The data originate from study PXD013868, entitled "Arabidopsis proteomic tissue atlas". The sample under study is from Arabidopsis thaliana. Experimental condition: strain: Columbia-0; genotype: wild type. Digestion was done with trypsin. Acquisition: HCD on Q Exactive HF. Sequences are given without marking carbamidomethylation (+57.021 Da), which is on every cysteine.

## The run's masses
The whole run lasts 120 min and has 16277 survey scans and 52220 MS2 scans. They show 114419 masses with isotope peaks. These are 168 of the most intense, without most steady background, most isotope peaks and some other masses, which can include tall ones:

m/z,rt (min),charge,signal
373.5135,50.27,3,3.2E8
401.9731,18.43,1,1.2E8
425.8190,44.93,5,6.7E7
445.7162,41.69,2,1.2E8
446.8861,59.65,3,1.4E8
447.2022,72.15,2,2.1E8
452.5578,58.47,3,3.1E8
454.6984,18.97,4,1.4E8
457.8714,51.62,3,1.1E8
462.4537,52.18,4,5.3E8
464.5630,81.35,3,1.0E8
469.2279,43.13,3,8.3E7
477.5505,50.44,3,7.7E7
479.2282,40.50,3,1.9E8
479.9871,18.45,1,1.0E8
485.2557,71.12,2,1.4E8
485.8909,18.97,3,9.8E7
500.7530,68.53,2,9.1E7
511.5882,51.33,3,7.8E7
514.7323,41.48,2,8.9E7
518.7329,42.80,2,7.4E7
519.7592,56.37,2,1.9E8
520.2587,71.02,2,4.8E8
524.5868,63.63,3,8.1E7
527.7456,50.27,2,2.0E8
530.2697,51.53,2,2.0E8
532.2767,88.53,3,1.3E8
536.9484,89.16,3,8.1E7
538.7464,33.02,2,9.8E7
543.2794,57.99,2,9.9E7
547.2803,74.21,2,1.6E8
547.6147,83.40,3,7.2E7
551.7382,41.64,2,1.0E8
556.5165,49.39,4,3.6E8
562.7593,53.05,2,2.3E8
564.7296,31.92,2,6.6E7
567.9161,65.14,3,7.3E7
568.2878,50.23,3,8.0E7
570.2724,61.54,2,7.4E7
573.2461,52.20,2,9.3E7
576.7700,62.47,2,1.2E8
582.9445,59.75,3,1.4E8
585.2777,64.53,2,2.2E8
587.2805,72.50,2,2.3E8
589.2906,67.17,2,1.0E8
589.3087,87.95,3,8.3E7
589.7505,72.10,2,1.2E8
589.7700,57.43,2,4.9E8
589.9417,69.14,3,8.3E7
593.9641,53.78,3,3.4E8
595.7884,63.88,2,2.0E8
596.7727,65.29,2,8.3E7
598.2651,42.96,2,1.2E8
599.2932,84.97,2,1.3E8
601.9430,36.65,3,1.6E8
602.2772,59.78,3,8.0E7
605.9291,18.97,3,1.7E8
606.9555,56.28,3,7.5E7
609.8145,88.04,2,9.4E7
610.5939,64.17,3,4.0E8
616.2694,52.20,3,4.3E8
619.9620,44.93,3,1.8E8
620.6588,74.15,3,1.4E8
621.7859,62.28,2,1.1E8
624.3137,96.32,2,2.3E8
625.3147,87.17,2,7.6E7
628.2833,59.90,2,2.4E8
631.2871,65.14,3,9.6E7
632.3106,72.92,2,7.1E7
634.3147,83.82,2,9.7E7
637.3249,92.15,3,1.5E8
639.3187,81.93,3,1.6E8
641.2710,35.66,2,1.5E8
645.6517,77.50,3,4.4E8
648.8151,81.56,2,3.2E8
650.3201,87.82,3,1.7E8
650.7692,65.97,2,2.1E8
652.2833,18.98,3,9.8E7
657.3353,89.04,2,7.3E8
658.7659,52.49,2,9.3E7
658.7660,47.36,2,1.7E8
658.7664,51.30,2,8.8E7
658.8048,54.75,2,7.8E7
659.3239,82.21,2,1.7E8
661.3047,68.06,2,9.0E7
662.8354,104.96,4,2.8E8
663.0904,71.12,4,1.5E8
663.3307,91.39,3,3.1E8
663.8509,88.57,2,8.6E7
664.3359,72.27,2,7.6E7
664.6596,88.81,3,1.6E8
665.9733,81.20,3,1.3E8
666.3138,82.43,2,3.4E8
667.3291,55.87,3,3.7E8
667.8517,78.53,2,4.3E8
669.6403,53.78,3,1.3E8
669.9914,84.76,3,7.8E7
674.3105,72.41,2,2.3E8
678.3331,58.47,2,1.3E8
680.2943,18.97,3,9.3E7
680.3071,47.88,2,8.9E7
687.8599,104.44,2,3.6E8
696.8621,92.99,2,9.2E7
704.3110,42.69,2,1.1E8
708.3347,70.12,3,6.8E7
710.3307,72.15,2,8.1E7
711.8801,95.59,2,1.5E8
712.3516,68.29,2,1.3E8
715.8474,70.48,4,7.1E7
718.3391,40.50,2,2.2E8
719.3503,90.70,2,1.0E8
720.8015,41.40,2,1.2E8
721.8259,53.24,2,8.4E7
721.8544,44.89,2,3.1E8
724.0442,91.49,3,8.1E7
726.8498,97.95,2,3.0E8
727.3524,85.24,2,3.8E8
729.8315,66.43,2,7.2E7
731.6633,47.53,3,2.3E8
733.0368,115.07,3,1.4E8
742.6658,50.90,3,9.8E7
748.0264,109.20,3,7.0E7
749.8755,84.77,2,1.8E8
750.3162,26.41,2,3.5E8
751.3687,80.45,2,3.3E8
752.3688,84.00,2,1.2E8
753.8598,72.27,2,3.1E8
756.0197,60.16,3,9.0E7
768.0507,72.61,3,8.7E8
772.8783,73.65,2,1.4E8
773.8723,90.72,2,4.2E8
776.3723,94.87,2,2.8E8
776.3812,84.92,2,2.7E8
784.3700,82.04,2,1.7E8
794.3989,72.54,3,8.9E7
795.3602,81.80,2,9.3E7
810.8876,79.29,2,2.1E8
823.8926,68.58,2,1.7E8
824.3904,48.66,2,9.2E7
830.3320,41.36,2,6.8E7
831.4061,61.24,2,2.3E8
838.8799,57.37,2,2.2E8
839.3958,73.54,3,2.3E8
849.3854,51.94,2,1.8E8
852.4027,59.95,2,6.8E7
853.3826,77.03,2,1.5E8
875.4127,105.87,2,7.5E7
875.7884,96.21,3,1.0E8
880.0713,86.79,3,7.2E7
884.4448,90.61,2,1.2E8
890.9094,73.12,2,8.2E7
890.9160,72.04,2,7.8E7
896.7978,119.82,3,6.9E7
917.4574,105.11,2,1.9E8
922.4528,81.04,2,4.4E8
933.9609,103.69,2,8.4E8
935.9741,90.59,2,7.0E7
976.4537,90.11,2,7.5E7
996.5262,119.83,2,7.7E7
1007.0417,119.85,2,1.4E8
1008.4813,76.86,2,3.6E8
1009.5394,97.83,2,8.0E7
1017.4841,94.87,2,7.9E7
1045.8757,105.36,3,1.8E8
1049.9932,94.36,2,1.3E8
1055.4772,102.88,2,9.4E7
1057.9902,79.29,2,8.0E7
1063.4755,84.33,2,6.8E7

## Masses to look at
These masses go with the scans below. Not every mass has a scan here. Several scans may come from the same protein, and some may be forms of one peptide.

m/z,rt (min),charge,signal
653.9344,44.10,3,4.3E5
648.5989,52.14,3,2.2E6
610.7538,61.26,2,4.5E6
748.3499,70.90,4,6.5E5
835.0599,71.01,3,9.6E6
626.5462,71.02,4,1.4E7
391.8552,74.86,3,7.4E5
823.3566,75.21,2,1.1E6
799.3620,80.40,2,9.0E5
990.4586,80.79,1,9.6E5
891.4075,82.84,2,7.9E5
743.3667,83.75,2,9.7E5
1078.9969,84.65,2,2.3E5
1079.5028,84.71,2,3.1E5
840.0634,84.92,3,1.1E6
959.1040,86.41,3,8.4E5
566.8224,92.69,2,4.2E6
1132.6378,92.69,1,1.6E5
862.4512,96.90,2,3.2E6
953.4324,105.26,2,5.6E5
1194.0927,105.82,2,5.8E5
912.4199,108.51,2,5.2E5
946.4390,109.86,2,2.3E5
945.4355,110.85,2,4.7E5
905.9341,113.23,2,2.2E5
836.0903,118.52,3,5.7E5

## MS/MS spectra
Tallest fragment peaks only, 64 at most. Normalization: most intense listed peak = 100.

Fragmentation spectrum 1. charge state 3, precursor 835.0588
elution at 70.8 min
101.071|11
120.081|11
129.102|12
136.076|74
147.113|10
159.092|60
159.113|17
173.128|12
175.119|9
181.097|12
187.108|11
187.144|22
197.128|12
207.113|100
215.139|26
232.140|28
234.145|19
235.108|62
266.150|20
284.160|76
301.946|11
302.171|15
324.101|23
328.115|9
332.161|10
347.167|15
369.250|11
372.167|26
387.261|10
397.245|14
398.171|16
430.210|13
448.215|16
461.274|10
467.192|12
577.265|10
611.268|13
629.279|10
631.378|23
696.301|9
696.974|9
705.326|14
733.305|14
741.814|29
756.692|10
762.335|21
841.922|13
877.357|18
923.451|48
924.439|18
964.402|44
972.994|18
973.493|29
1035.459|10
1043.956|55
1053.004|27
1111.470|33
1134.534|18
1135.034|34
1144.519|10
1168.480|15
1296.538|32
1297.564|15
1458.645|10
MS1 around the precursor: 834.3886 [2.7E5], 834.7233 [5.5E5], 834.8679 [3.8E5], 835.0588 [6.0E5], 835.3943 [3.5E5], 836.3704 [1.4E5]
Fragment ions: 101.071 Imm-Q, 120.081 Imm-F, 129.102 y_1-H2O+, 136.076 Imm-Y, 147.113 y_1+, 207.113 a_2+, 234.145 y_2+, 235.108 b_2+, 398.171 b_3+, 461.274 y_4+, 631.378 y_6+, 756.692 y_19+++, 841.922 y_15++, 923.451 y_16++, 972.994 y_17++, 973.493 y_17++ M+1, 1053.004 y_18++, 1134.534 y_19++, 1135.034 y_19++ M+1
What it could be:
* SFYCVYEQEDKEGHVGINLSK via the M+1 peak (90%)
From: 3-ketoacyl-CoA synthase 6 (CUT1, Q9XF43)

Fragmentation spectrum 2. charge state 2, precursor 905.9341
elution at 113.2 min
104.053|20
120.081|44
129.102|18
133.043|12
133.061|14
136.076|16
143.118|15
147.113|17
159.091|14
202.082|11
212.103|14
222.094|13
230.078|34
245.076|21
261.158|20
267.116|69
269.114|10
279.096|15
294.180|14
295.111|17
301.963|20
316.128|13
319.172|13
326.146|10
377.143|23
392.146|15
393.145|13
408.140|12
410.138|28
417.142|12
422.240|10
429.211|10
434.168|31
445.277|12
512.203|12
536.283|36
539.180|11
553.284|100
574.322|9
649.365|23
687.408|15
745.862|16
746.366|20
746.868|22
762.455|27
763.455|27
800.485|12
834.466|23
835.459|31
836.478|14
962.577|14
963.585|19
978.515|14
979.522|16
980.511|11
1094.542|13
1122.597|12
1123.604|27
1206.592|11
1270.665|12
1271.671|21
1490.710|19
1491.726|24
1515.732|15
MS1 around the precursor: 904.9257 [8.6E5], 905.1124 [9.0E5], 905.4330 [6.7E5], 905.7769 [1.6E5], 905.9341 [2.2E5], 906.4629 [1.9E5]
Fragment ions: 104.053 Imm-M, 120.081 Imm-F, 129.102 y_1-H2O+, 133.043 Imm-C(cam), 136.076 Imm-Y, 147.113 y_1+, 267.116 a_2+, 294.180 y_2+, 295.111 b_2+, 392.146 DEF internal, 408.140 YDE internal, 410.138 b_3+, 422.240 y_3+, 536.283 y_4+, 539.180 b_4+, 553.284 y_9-NH3++, 649.365 y_5+, 762.455 y_6+, 763.455 y_6+ M+1, 1122.597 y_9+, 1123.604 y_9+ M+1
What it could be:
* MYDEFCSILLNQFK via the M+3 peak (99%)
From: hypothetical protein (AT9943_LOCUS21765, A0A7G2FJE9)

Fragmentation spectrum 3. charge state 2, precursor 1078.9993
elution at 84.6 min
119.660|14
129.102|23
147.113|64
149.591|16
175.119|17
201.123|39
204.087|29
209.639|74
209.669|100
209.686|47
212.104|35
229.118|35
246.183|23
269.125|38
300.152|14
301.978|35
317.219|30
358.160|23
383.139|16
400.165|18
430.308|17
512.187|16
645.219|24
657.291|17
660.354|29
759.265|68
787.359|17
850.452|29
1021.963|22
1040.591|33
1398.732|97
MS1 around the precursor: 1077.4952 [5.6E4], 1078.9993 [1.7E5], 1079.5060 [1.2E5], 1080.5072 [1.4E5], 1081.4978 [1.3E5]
Fragment ions: 129.102 y_1-H2O+, 147.113 y_1+, 201.123 ID-CO internal, 212.104 b_2+, 229.118 ID internal, 246.183 y_2+, 269.125 b_3+, 317.219 y_3+, 383.139 b_4-NH3+, 400.165 b_4+, 430.308 y_4+, 512.187 b_5-NH3+, 645.219 PGMEDD internal, 660.354 y_6+, 759.265 b_7+, 1021.963 y_19++, 1040.591 y_10+, 1398.732 y_13+
What it could be:
* NPGMEDDPTCGPIIDDIAVK (99%)
From: hypothetical protein (AXX17_At2g31050, A0A178VSG3)

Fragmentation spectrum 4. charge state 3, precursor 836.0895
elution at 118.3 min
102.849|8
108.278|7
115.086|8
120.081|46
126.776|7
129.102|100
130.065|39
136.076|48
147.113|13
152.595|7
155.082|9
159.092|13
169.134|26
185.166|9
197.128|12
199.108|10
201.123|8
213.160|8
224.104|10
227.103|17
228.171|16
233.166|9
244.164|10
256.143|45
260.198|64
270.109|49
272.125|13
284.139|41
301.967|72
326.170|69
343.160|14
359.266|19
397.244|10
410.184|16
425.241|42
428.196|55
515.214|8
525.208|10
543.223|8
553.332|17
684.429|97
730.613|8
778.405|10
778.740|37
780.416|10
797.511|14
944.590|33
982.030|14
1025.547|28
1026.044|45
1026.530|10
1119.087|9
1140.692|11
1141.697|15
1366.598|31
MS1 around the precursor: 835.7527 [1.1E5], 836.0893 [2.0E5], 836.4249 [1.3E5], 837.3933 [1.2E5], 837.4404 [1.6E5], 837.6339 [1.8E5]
Fragment ions: 120.081 Imm-F, 136.076 Imm-Y, 159.092 Imm-W, 260.198 y_2+, 270.109 b_3+, 326.170 PEV internal, 359.266 y_3+, 425.241 PEVV internal, 428.196 GPWS internal, 525.208 b_5-H2O+, 543.223 b_5+, 553.332 PEVVK internal, 684.429 y_6+, 778.405 y_19+++, 778.740 y_19+++ M+1, 797.511 y_7+, 944.590 y_8+, 982.030 y_16++, 1025.547 y_17++, 1026.044 y_17++ M+1, 1140.692 y_10+, 1141.697 y_10+ M+1
What it could be:
* DGPWSDCIDRYPVFIPEVVKL via the M+1 peak (90%)
From: 3-ketoacyl-CoA synthase 6 (CUT1, Q9XF43)

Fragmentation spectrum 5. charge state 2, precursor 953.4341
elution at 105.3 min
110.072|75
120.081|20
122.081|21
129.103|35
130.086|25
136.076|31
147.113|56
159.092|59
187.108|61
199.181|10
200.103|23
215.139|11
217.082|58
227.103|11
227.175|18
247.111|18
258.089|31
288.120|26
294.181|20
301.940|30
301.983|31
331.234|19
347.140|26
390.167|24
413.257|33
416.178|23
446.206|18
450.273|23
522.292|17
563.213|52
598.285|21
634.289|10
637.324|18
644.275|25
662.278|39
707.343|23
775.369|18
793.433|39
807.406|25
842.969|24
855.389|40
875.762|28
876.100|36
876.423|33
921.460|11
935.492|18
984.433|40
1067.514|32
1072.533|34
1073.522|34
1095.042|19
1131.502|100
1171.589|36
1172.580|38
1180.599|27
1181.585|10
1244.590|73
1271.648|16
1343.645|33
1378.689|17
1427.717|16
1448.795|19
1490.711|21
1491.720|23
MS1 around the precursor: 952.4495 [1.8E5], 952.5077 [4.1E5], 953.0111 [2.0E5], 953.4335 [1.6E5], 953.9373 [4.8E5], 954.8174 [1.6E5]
Fragment ions: 120.081 Imm-F, 129.103 y_1-H2O+, 130.086 y_1-NH3+, 147.113 y_1+, 217.082 b_2+, 288.120 b_3+, 294.181 y_2+, 347.140 AQM[+15.9949] internal, 416.178 b_4+, 446.206 AQM[+15.9949]V internal, 522.292 y_4+, 563.213 b_5+, 598.285 b_6-CH4SO+, 634.289 a_6+, 637.324 y_5+, 644.275 b_6-H2O+, 662.278 b_6+, 775.369 b_7+, 855.389 y_7+, 984.433 y_8+, 1131.502 y_9+, 1244.590 y_10+, 1343.645 y_11+, 1490.711 y_12+, 1491.720 y_12+ M+1
What it could be:
* SEAQM[+15.9949]VIFEAM[+15.9949]DDLFK (99%)
From: 3-ketoacyl-CoA synthase 6 (CUT1, Q9XF43)

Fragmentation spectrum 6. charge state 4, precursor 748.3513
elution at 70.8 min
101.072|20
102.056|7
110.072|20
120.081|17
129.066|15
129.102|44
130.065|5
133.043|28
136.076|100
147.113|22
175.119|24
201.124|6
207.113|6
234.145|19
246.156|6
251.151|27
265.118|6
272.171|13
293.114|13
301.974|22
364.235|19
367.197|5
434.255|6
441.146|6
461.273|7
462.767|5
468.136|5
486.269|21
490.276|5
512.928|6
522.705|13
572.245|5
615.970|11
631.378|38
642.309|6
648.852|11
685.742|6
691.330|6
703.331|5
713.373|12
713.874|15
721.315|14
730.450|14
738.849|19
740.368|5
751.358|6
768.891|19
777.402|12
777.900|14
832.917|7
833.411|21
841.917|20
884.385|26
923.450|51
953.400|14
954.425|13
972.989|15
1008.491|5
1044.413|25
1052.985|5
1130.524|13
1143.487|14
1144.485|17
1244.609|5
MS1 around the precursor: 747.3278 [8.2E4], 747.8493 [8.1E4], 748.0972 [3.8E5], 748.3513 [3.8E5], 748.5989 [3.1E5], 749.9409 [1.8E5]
Fragment ions: 101.072 a_2+, 102.056 Imm-E, 110.072 Imm-H, 120.081 Imm-F, 129.066 b_2+, 129.102 y_1-H2O+, 133.043 Imm-C(cam), 136.076 Imm-Y, 147.113 y_1+, 201.124 LS internal, 234.145 y_2+, 265.118 YE-CO internal, 293.114 YE internal, 434.255 y_8++, 461.273 y_4+, 462.767 y_9++, 522.705 b_9++, 572.245 b_10++, 615.970 y_16+++, 631.378 y_6+, 648.852 y_12++, 713.373 y_13++, 713.874 y_13++ M+1, 721.315 b_7+, 730.450 y_7+, 768.891 y_14-NH3++, 777.402 y_14++, 777.900 y_14++ M+1, 832.917 y_15-H2O++, 833.411 y_15-NH3++, 841.917 y_15++, 884.385 b_8+, 923.450 y_16++, 972.989 y_17++, 1044.413 b_9+, 1143.487 b_10+, 1144.485 b_10+ M+1
What it could be:
* GADDKSFYCVYEQEDKEGHVGINLSK via the M+2 peak (99%)
From: 3-ketoacyl-CoA synthase 6 (CUT1, Q9XF43)

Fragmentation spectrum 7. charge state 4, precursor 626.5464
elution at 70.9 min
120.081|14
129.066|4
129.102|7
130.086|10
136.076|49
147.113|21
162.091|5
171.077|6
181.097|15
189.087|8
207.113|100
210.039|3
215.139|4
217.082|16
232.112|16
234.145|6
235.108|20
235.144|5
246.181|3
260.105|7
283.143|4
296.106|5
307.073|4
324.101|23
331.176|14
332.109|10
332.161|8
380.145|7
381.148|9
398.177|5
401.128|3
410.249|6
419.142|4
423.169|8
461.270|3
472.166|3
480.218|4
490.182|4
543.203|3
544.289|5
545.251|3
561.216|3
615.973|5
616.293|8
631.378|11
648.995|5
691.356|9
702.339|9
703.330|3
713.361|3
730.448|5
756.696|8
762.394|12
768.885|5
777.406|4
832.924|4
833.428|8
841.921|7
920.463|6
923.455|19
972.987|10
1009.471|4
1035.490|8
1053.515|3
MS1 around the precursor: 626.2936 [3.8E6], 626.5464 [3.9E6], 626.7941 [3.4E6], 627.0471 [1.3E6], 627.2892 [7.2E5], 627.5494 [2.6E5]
Fragment ions: 120.081 Imm-F, 129.102 y_1-H2O+, 130.086 y_1-NH3+, 136.076 Imm-Y, 147.113 y_1+, 207.113 a_2+, 232.112 CV-CO internal, 234.145 y_2+, 235.108 b_2+, 260.105 CV internal, 296.106 YC-CO internal, 324.101 YC internal, 398.177 b_3+, 423.169 YCV internal, 461.270 y_4+, 615.973 y_16+++, 631.378 y_6+, 648.995 y_17+++, 702.339 y_18+++, 730.448 y_7+, 756.696 y_19+++, 768.885 y_14-NH3++, 777.406 y_14++, 832.924 y_15-H2O++, 833.428 y_15-H2O++ M+1, 841.921 y_15++, 923.455 y_16++, 972.987 y_17++
What it could be:
* SFYCVYEQEDKEGHVGINLSK via the M+1 peak (99%)
From: 3-ketoacyl-CoA synthase 6 (CUT1, Q9XF43)

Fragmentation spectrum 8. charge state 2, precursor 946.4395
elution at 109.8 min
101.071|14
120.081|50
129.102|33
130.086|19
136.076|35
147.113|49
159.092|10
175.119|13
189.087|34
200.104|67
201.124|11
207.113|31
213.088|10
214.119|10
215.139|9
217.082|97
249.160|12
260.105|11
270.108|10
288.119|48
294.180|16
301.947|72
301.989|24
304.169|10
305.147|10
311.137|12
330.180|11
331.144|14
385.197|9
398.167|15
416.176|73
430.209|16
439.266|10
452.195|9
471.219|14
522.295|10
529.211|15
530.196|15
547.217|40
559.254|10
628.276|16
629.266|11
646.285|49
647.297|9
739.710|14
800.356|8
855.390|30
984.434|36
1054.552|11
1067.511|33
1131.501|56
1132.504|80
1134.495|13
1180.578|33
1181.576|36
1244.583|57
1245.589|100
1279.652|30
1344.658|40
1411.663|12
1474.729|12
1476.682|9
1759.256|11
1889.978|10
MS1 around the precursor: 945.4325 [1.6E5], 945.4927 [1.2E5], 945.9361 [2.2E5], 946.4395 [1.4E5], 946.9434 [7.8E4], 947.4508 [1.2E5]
Fragment ions: 101.071 Imm-Q, 120.081 Imm-F, 129.102 y_1-H2O+, 130.086 y_1-NH3+, 147.113 y_1+, 189.087 a_2+, 200.104 AQ internal, 217.082 b_2+, 260.105 QM internal, 270.108 b_3-H2O+, 288.119 b_3+, 294.180 y_2+, 331.144 AQM internal, 398.167 b_4-H2O+, 416.176 b_4+, 430.209 AQMV internal, 522.295 y_4+, 529.211 b_5-H2O+, 547.217 b_5+, 628.276 b_6-H2O+, 646.285 b_6+, 855.390 y_7+, 984.434 y_8+, 1131.501 y_9+, 1132.504 y_9+ M+1, 1244.583 y_10+, 1245.589 y_10+ M+1, 1279.652 y_11-CH4SO+
What it could be:
* SEAQMVIFEAM[+15.9949]DDLFK via the M+2 peak (99%)
From: 3-ketoacyl-CoA synthase 6 (CUT1, Q9XF43)

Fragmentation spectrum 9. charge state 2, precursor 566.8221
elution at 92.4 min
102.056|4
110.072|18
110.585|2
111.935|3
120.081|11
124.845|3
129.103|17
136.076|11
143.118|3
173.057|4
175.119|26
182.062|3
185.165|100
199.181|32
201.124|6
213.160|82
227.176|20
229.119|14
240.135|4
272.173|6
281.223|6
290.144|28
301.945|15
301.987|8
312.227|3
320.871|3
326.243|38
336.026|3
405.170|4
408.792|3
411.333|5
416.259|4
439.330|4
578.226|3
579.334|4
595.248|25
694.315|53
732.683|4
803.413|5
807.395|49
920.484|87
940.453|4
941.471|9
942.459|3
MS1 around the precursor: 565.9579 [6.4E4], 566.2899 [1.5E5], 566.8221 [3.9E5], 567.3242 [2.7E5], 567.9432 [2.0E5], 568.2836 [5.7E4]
Fragment ions: 102.056 Imm-E, 175.119 y_1+, 185.165 a_2+, 199.181 LL-CO internal, 213.160 b_2+, 227.176 LL internal, 326.243 b_3+, 411.333 a_4+, 439.330 b_4+, 694.315 y_6+, 807.395 y_7+, 920.484 y_8+
What it could be:
* VLLLM[+15.9949]ESGVR (90%)
From: hypothetical protein (AT9943_LOCUS21765, A0A7G2FJE9)

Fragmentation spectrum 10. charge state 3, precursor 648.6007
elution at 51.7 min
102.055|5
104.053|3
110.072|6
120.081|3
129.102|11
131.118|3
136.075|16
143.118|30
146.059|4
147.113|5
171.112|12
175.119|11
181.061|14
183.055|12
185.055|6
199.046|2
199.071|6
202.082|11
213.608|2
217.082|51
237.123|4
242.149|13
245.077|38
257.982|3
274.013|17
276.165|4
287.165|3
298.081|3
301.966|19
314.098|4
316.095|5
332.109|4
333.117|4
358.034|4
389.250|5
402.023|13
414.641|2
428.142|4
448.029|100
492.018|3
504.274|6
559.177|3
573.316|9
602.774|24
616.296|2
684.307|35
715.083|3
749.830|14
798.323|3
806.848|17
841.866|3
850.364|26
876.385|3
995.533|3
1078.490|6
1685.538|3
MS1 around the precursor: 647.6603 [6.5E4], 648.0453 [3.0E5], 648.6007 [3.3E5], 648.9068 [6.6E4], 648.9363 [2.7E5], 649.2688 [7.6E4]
Fragment ions: 102.055 Imm-E, 104.053 Imm-M, 136.075 Imm-Y, 175.119 y_1+, 202.082 SN internal, 217.082 a_2+, 245.077 b_2+, 287.165 y_4++, 314.098 b_3-H2O+, 332.109 b_3+, 428.142 b_4-H2O+, 559.177 b_5-H2O+, 573.316 y_4+, 602.774 y_10++, 684.307 y_11++, 749.830 y_12++, 806.848 y_13++, 850.364 y_14++
What it could be:
* DESNMYGGSEWDQNRR (90%)
From: LOW protein: zinc finger CCCH domain protein (MYN8.5, Q9LV05)

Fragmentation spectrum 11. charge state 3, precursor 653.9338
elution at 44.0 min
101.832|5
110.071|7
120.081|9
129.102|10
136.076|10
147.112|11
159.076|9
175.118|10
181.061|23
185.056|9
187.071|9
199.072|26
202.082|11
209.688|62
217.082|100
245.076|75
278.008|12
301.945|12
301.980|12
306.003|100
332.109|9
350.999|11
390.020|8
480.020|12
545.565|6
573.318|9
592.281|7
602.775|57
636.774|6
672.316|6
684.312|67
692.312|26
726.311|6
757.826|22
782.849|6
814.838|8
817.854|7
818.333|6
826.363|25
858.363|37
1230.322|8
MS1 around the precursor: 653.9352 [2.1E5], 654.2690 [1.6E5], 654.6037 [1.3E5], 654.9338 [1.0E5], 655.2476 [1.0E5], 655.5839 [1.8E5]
Compared with scan 10, the neutral mass is about 16.00 Da heavier. The peaks in common include scan 10's b_2+, b_3+, y_1+, y_4+, y_10++ and y_11++. Moved by the same mass, divided by the ion's charge: scan 10's y_12++ to 757.826, y_13++ to 814.838, y_14++ to 858.363.
Fragment ions: 136.076 Imm-Y, 175.118 y_1+, 202.082 SN internal, 217.082 a_2+, 245.076 b_2+, 332.109 b_3+, 573.318 y_4+, 602.775 y_10++, 684.312 y_11++, 757.826 y_12++, 782.849 y_13-CH4SO++, 814.838 y_13++, 826.363 y_14-CH4SO++, 858.363 y_14++
What it could be:
* DESNM[+15.9949]YGGSEWDQNRR (90%)
From: LOW protein: zinc finger CCCH domain protein (MYN8.5, Q9LV05)

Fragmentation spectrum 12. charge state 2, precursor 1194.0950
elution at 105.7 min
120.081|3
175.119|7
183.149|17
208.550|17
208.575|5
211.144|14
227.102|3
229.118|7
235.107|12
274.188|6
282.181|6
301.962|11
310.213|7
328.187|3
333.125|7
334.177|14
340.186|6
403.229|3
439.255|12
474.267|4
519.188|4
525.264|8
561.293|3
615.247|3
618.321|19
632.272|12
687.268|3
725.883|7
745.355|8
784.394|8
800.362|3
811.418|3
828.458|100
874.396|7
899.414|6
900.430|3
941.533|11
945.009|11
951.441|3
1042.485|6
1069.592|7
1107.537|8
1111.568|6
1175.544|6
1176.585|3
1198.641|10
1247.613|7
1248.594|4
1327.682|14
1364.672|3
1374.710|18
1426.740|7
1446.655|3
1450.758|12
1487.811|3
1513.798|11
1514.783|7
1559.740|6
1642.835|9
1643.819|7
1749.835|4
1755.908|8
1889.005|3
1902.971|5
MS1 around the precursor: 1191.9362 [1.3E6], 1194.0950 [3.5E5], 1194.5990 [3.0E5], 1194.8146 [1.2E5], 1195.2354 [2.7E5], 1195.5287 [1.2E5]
Fragment ions: 175.119 y_1+, 183.149 IP-CO internal, 211.144 IP internal, 229.118 VE internal, 274.188 y_2+, 333.125 b_3+, 403.229 y_3+, 474.267 y_4+, 519.188 b_5+, 561.293 y_5+, 615.247 b_6-NH3+, 618.321 y_6+, 632.272 b_6+, 745.355 b_7+, 811.418 y_8-NH3+, 828.458 y_8+, 874.396 b_8+, 941.533 y_9+, 1042.485 b_10-H2O+, 1069.592 y_10+, 1198.641 y_11+, 1327.682 y_12+, 1426.740 y_13+, 1446.655 b_13+, 1513.798 y_14+, 1559.740 b_14+, 1642.835 y_15+, 1755.908 y_16+
What it could be:
* NAM[+15.9949]EGLLESVEEQIPIGSAEVR (99%)
From: Translation initiation factor IF-2, chloroplastic (At1g17220, Q9SHI1)

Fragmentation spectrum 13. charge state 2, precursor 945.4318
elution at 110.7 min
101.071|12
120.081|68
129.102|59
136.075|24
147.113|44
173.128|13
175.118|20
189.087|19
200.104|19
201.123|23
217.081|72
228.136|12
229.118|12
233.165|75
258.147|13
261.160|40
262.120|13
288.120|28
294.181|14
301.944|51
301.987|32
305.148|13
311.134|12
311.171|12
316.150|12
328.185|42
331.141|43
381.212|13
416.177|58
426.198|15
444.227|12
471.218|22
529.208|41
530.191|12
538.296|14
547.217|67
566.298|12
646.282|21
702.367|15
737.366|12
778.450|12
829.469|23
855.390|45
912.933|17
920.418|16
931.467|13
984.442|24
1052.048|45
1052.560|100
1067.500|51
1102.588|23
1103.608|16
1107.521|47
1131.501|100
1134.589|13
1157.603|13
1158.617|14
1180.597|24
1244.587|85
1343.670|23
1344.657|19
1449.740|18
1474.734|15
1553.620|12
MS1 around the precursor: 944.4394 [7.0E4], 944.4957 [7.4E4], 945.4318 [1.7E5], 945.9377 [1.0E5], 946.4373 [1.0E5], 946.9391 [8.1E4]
Relative to scan 5, this peptide measures about 16.00 Da lighter. The peaks in common include that scan's b_3+, b_4+, y_1+, y_2+, y_7+, y_8+, y_9+ and y_10+. Shifted by that mass: that scan's b_5+ to 547.217, b_6+ to 646.282.
Fragment ions: 101.071 Imm-Q, 120.081 Imm-F, 129.102 y_1-H2O+, 147.113 y_1+, 189.087 a_2+, 217.081 b_2+, 288.120 b_3+, 294.181 y_2+, 331.141 AQM internal, 416.177 b_4+, 529.208 b_5-H2O+, 530.191 b_5-NH3+, 547.217 b_5+, 646.282 b_6+, 855.390 y_7+, 984.442 y_8+, 1067.500 y_9-CH4SO+, 1131.501 y_9+, 1244.587 y_10+
What it could be:
* SEAQMVIFEAM[+15.9949]DDLFK (90%)
From: 3-ketoacyl-CoA synthase 6 (CUT1, Q9XF43)

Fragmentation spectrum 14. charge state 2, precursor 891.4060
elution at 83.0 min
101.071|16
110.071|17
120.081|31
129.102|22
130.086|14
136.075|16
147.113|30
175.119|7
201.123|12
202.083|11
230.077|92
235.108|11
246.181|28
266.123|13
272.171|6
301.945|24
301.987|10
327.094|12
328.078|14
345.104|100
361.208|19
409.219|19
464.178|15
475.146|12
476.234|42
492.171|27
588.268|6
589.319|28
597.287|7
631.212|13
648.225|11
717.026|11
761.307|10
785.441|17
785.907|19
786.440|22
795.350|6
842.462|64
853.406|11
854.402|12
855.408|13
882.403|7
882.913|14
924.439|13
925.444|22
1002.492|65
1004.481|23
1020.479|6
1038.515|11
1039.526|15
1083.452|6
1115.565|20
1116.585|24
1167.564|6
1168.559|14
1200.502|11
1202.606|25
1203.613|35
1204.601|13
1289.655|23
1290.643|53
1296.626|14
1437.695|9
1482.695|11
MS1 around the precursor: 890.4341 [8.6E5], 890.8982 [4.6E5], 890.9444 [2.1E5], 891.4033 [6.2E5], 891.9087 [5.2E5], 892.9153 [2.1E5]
Fragment ions: 120.081 Imm-F, 129.102 y_1-H2O+, 130.086 y_1-NH3+, 147.113 y_1+, 201.123 SL internal, 202.083 a_2+, 230.077 b_2+, 235.108 FS internal, 246.181 y_2+, 327.094 b_3-H2O+, 328.078 b_3-NH3+, 345.104 b_3+, 361.208 y_3+, 464.178 a_4+, 475.146 b_4-NH3+, 476.234 y_4+, 492.171 b_4+, 589.319 y_5+, 648.225 b_6-H2O+, 761.307 b_7-H2O+, 785.441 y_7+, 786.440 y_7+ M+1, 842.462 y_8+, 1002.492 y_9+, 1202.606 y_11+, 1203.613 y_11+ M+1
What it could be:
* NDDFSSLCGPVIDDVK via the M+1 peak (90%)
From: Protein BIIDXI (BDX, Q8LAR0)

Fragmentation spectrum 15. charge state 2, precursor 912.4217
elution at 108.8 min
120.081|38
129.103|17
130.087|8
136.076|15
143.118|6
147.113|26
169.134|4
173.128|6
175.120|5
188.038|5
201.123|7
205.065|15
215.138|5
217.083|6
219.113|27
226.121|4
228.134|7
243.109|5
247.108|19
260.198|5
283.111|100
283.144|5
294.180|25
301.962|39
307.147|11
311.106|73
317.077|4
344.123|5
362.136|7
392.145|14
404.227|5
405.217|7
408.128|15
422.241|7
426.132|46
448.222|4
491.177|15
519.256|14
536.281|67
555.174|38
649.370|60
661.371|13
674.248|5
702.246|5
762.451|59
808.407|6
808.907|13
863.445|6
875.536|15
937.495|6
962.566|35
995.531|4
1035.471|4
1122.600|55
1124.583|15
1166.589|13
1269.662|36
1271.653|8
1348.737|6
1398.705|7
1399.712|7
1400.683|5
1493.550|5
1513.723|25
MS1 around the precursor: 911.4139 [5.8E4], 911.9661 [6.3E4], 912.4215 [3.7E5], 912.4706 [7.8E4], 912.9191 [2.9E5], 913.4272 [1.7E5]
Fragment ions: 120.081 Imm-F, 129.103 y_1-H2O+, 130.087 y_1-NH3+, 136.076 Imm-Y, 147.113 y_1+, 173.128 SI-CO internal, 201.123 SI internal, 228.134 LN internal, 243.109 NQ internal, 247.108 b_2-CH4SO+, 283.111 a_2+, 294.180 y_2+, 311.106 b_2+, 362.136 b_3-CH4SO+, 392.145 DEF internal, 404.227 y_3-H2O+, 405.217 y_3-NH3+, 408.128 b_3-H2O+, 422.241 y_3+, 426.132 b_3+, 491.177 b_4-CH4SO+, 519.256 y_4-NH3+, 536.281 y_4+, 555.174 b_4+, 649.370 y_5+, 674.248 a_5+, 702.246 b_5+, 762.451 y_6+, 875.536 y_7+, 962.566 y_8+, 1122.600 y_9+, 1269.662 y_10+, 1398.705 y_11+, 1399.712 y_11+ M+1, 1513.723 y_12+
What it could be:
* M[+15.9949]YDEFCSILLNQFK (99%)
From: hypothetical protein (AT9943_LOCUS21765, A0A7G2FJE9)

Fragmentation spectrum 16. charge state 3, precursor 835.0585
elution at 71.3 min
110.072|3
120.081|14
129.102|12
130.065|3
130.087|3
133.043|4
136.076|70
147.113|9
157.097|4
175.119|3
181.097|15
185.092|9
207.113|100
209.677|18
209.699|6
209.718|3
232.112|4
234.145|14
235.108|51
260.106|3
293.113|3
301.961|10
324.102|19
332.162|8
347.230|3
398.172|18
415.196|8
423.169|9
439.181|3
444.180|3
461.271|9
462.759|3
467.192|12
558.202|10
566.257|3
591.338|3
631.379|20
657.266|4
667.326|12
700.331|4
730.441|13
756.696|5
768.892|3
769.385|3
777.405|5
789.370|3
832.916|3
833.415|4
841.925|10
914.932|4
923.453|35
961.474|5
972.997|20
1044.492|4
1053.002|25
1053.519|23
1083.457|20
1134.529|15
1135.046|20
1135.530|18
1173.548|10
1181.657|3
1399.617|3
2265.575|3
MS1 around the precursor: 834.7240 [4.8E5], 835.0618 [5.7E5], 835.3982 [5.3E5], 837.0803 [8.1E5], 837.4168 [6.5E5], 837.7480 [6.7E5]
Fragment ions: 110.072 Imm-H, 120.081 Imm-F, 129.102 y_1-H2O+, 130.087 y_1-NH3+, 133.043 Imm-C(cam), 136.076 Imm-Y, 147.113 y_1+, 157.097 VG internal, 207.113 a_2+, 232.112 CV-CO internal, 234.145 y_2+, 235.108 b_2+, 260.106 CV internal, 293.113 YE internal, 324.102 YC internal, 347.230 y_3+, 398.172 b_3+, 423.169 YCV internal, 461.271 y_4+, 462.759 y_9++, 558.202 b_4+, 591.338 y_11++, 631.379 y_6+, 657.266 b_5+, 730.441 y_7+, 756.696 y_19+++, 768.892 y_14-NH3++, 777.405 y_14++, 832.916 y_15-H2O++, 833.415 y_15-NH3++, 841.925 y_15++, 914.932 y_16-NH3++, 923.453 y_16++, 972.997 y_17++, 1044.492 y_18-NH3++, 1053.002 y_18++, 1134.529 y_19++, 1181.657 y_11+
What it could be:
* SFYCVYEQEDKEGHVGINLSK via the M+1 peak (99%)
From: 3-ketoacyl-CoA synthase 6 (CUT1, Q9XF43)

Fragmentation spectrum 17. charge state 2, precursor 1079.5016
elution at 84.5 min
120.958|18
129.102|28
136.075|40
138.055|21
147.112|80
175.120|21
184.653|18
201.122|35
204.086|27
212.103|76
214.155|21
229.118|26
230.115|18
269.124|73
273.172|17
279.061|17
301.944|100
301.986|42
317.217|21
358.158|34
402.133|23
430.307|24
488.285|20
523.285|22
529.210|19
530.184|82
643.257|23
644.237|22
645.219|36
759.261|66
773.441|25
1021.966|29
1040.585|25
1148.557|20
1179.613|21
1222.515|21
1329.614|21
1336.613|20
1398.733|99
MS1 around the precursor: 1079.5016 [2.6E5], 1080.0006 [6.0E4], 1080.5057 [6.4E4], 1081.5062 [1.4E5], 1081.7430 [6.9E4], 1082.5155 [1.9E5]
Fragment ions: 129.102 y_1-H2O+, 147.112 y_1+, 201.122 ID-CO internal, 212.103 b_2+, 229.118 ID internal, 269.124 b_3+, 317.217 y_3+, 430.307 y_4+, 529.210 b_5+, 644.237 b_6+, 645.219 PGMEDD internal, 759.261 b_7+, 773.441 y_7+, 1021.966 y_19++, 1040.585 y_10+, 1398.733 y_13+
What it could be:
* NPGMEDDPTCGPIIDDIAVK via the M+1 peak (99%)
From: hypothetical protein (AXX17_At2g31050, A0A178VSG3)

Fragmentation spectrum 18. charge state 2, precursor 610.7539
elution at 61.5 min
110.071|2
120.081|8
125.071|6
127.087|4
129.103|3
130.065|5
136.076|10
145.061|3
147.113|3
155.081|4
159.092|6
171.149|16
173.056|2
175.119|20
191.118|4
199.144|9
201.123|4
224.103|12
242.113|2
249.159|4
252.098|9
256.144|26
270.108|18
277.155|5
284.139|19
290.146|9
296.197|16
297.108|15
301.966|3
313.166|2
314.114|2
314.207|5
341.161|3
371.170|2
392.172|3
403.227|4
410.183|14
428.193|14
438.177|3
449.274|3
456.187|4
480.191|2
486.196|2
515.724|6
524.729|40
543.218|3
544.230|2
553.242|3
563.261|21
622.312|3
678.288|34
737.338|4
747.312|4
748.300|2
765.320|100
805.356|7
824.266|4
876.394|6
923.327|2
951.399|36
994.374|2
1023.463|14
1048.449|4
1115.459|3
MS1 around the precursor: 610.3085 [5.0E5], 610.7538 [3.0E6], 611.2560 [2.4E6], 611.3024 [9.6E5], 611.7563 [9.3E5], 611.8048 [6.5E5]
Fragment ions: 127.087 GP-CO internal, 145.061 a_2+, 155.081 GP internal, 159.092 Imm-W, 173.056 b_2+, 175.119 y_1+, 242.113 a_3+, 252.098 b_3-H2O+, 256.144 PW-CO internal, 270.108 b_3+, 284.139 PW internal, 290.146 y_2+, 341.161 GPW internal, 371.170 PWS internal, 403.227 y_3+, 428.193 a_4+, 438.177 b_4-H2O+, 456.187 b_4+, 486.196 PWSD internal, 515.724 y_8-H2O++, 524.729 y_8++, 543.218 b_5+, 544.230 y_9-H2O++, 553.242 y_9++, 563.261 y_4+, 678.288 y_5+, 747.312 y_6-H2O+, 765.320 y_6+, 951.399 y_7+, 1048.449 y_8+
What it could be:
* DGPWSDCIDR (99%)
From: 3-ketoacyl-CoA synthase 6 (CUT1, Q9XF43)

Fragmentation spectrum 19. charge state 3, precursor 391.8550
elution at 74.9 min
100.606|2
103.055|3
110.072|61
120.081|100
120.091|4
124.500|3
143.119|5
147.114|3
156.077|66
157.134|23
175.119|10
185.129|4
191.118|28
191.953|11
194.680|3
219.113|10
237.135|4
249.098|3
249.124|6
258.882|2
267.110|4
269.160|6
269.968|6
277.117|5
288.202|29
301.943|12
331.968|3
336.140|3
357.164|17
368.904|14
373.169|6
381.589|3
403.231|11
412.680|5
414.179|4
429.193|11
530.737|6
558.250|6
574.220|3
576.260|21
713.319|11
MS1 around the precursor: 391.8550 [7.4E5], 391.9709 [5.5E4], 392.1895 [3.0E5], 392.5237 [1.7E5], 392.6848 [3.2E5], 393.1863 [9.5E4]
Fragment ions: 110.072 Imm-H, 120.081 Imm-F, 156.077 y_1+, 157.134 a_2+, 185.129 b_2+, 191.118 AF-CO internal, 219.113 AF internal, 249.098 EH-H2O internal, 249.124 FE-CO internal, 267.110 EH internal, 269.160 y_2+, 277.117 FE internal, 357.164 y_5++, 412.680 y_6-H2O++, 414.179 FEH internal, 429.193 y_3+, 530.737 y_8++, 558.250 y_4-H2O+, 576.260 y_4+, 713.319 y_5+
What it could be:
* LAFEHFCIH (99%)
From: 3-ketoacyl-CoA synthase 6 (CUT1, Q9XF43) (or a close relative)

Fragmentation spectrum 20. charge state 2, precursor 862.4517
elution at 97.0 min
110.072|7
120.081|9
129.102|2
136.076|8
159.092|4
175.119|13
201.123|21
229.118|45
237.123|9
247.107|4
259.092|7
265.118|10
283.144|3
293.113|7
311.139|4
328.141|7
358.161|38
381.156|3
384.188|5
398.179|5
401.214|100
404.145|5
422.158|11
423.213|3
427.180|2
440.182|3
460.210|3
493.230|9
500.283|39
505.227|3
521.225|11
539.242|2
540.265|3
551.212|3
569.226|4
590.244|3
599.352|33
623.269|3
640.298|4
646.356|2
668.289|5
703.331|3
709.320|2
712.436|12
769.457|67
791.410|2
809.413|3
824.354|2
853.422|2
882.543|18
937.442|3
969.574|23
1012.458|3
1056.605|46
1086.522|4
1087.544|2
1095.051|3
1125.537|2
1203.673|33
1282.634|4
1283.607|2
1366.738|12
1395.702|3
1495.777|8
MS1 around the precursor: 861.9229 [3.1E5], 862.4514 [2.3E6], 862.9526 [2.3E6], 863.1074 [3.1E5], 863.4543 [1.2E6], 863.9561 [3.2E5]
Fragment ions: 120.081 Imm-F, 136.076 Imm-Y, 175.119 y_1+, 201.123 a_2+, 229.118 b_2+, 259.092 EE internal, 265.118 EY-CO internal, 283.144 YF-CO internal, 293.113 EY internal, 311.139 YF internal, 358.161 b_3+, 384.188 y_3-NH3+, 401.214 y_3+, 404.145 EEY-H2O internal, 422.158 EEY internal, 440.182 EYF internal, 493.230 a_4+, 500.283 y_4+, 521.225 b_4+, 569.226 EEYF internal, 599.352 y_5+, 640.298 a_5+, 668.289 b_5+, 712.436 y_6+, 769.457 y_7+, 824.354 b_7-H2O+, 882.543 y_8+, 969.574 y_9+, 1012.458 b_9+, 1056.605 y_10+, 1125.537 b_10+, 1203.673 y_11+, 1366.738 y_12+, 1495.777 y_13+
What it could be:
* VEEYFSSLGIVVPER (99%)
From: ABC transporter G family member 28 (ABCG28, Q9FF46)

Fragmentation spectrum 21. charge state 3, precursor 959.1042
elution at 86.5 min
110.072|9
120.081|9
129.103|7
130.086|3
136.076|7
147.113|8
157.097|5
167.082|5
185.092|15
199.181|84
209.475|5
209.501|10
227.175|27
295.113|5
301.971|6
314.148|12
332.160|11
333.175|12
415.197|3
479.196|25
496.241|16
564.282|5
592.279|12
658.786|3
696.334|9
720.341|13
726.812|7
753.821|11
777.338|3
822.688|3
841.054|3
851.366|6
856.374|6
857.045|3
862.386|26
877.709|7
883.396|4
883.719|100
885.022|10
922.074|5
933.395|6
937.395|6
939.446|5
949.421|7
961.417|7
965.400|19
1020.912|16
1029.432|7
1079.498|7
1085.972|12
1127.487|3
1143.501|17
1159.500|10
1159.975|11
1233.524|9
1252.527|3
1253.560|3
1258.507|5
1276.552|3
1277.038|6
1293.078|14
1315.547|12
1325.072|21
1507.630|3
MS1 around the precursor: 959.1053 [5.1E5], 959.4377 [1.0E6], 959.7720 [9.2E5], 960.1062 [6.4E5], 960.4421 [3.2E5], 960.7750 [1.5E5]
Fragment ions: no ion series assigned
What it could be: unassigned

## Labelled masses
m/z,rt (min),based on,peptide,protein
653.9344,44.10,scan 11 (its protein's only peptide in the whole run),DESNM[+15.9949]YGGSEWDQNRR,MYN8.5 (rests on one peptide)
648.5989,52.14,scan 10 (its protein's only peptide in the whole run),DESNMYGGSEWDQNRR,MYN8.5 (rests on one peptide)
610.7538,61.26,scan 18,DGPWSDCIDR,CUT1
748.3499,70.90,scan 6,GADDKSFYCVYEQEDKEGHVGINLSK via the M+2 peak,CUT1
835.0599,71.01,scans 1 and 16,SFYCVYEQEDKEGHVGINLSK via the M+1 peak,CUT1
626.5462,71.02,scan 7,SFYCVYEQEDKEGHVGINLSK via the M+1 peak,CUT1
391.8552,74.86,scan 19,LAFEHFCIH,CUT1 (or a close relative)
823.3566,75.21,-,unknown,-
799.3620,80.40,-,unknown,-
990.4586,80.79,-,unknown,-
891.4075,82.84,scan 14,NDDFSSLCGPVIDDVK via the M+1 peak,BDX
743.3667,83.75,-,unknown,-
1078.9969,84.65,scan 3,NPGMEDDPTCGPIIDDIAVK,hypothetical protein (A0A178VSG3)
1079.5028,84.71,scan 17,NPGMEDDPTCGPIIDDIAVK via the M+1 peak,hypothetical protein (A0A178VSG3)
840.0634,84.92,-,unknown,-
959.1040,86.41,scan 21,unknown,-
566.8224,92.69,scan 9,VLLLM[+15.9949]ESGVR,hypothetical protein (A0A7G2FJE9)
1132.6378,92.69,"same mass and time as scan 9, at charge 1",VLLLM[+15.9949]ESGVR,hypothetical protein (A0A7G2FJE9)
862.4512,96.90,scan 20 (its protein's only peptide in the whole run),VEEYFSSLGIVVPER,ABCG28 (rests on one peptide)
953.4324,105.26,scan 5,SEAQM[+15.9949]VIFEAM[+15.9949]DDLFK,CUT1
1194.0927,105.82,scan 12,NAM[+15.9949]EGLLESVEEQIPIGSAEVR,At1g17220
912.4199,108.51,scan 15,M[+15.9949]YDEFCSILLNQFK,hypothetical protein (A0A7G2FJE9)
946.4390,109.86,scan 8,SEAQMVIFEAM[+15.9949]DDLFK via the M+2 peak,CUT1
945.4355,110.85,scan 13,SEAQMVIFEAM[+15.9949]DDLFK,CUT1
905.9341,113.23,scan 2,MYDEFCSILLNQFK via the M+3 peak,hypothetical protein (A0A7G2FJE9)
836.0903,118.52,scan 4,DGPWSDCIDRYPVFIPEVVKL via the M+1 peak,CUT1

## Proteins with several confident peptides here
- Scans 1, 4, 5, 6, 7, 8, 13, 16, 18 and 19: 6 peptides of 3-ketoacyl-CoA synthase 6 (CUT1, Q9XF43). These scans cover residues 161-176, 306-331, 384-392 and 477-497 of its 497 residues. 1 of the peptides could also come from a close relative.
- Scans 2, 9 and 15: 2 peptides of hypothetical protein (AT9943_LOCUS21765, A0A7G2FJE9). These scans cover residues 56-65 and 298-311 of its 1366 residues.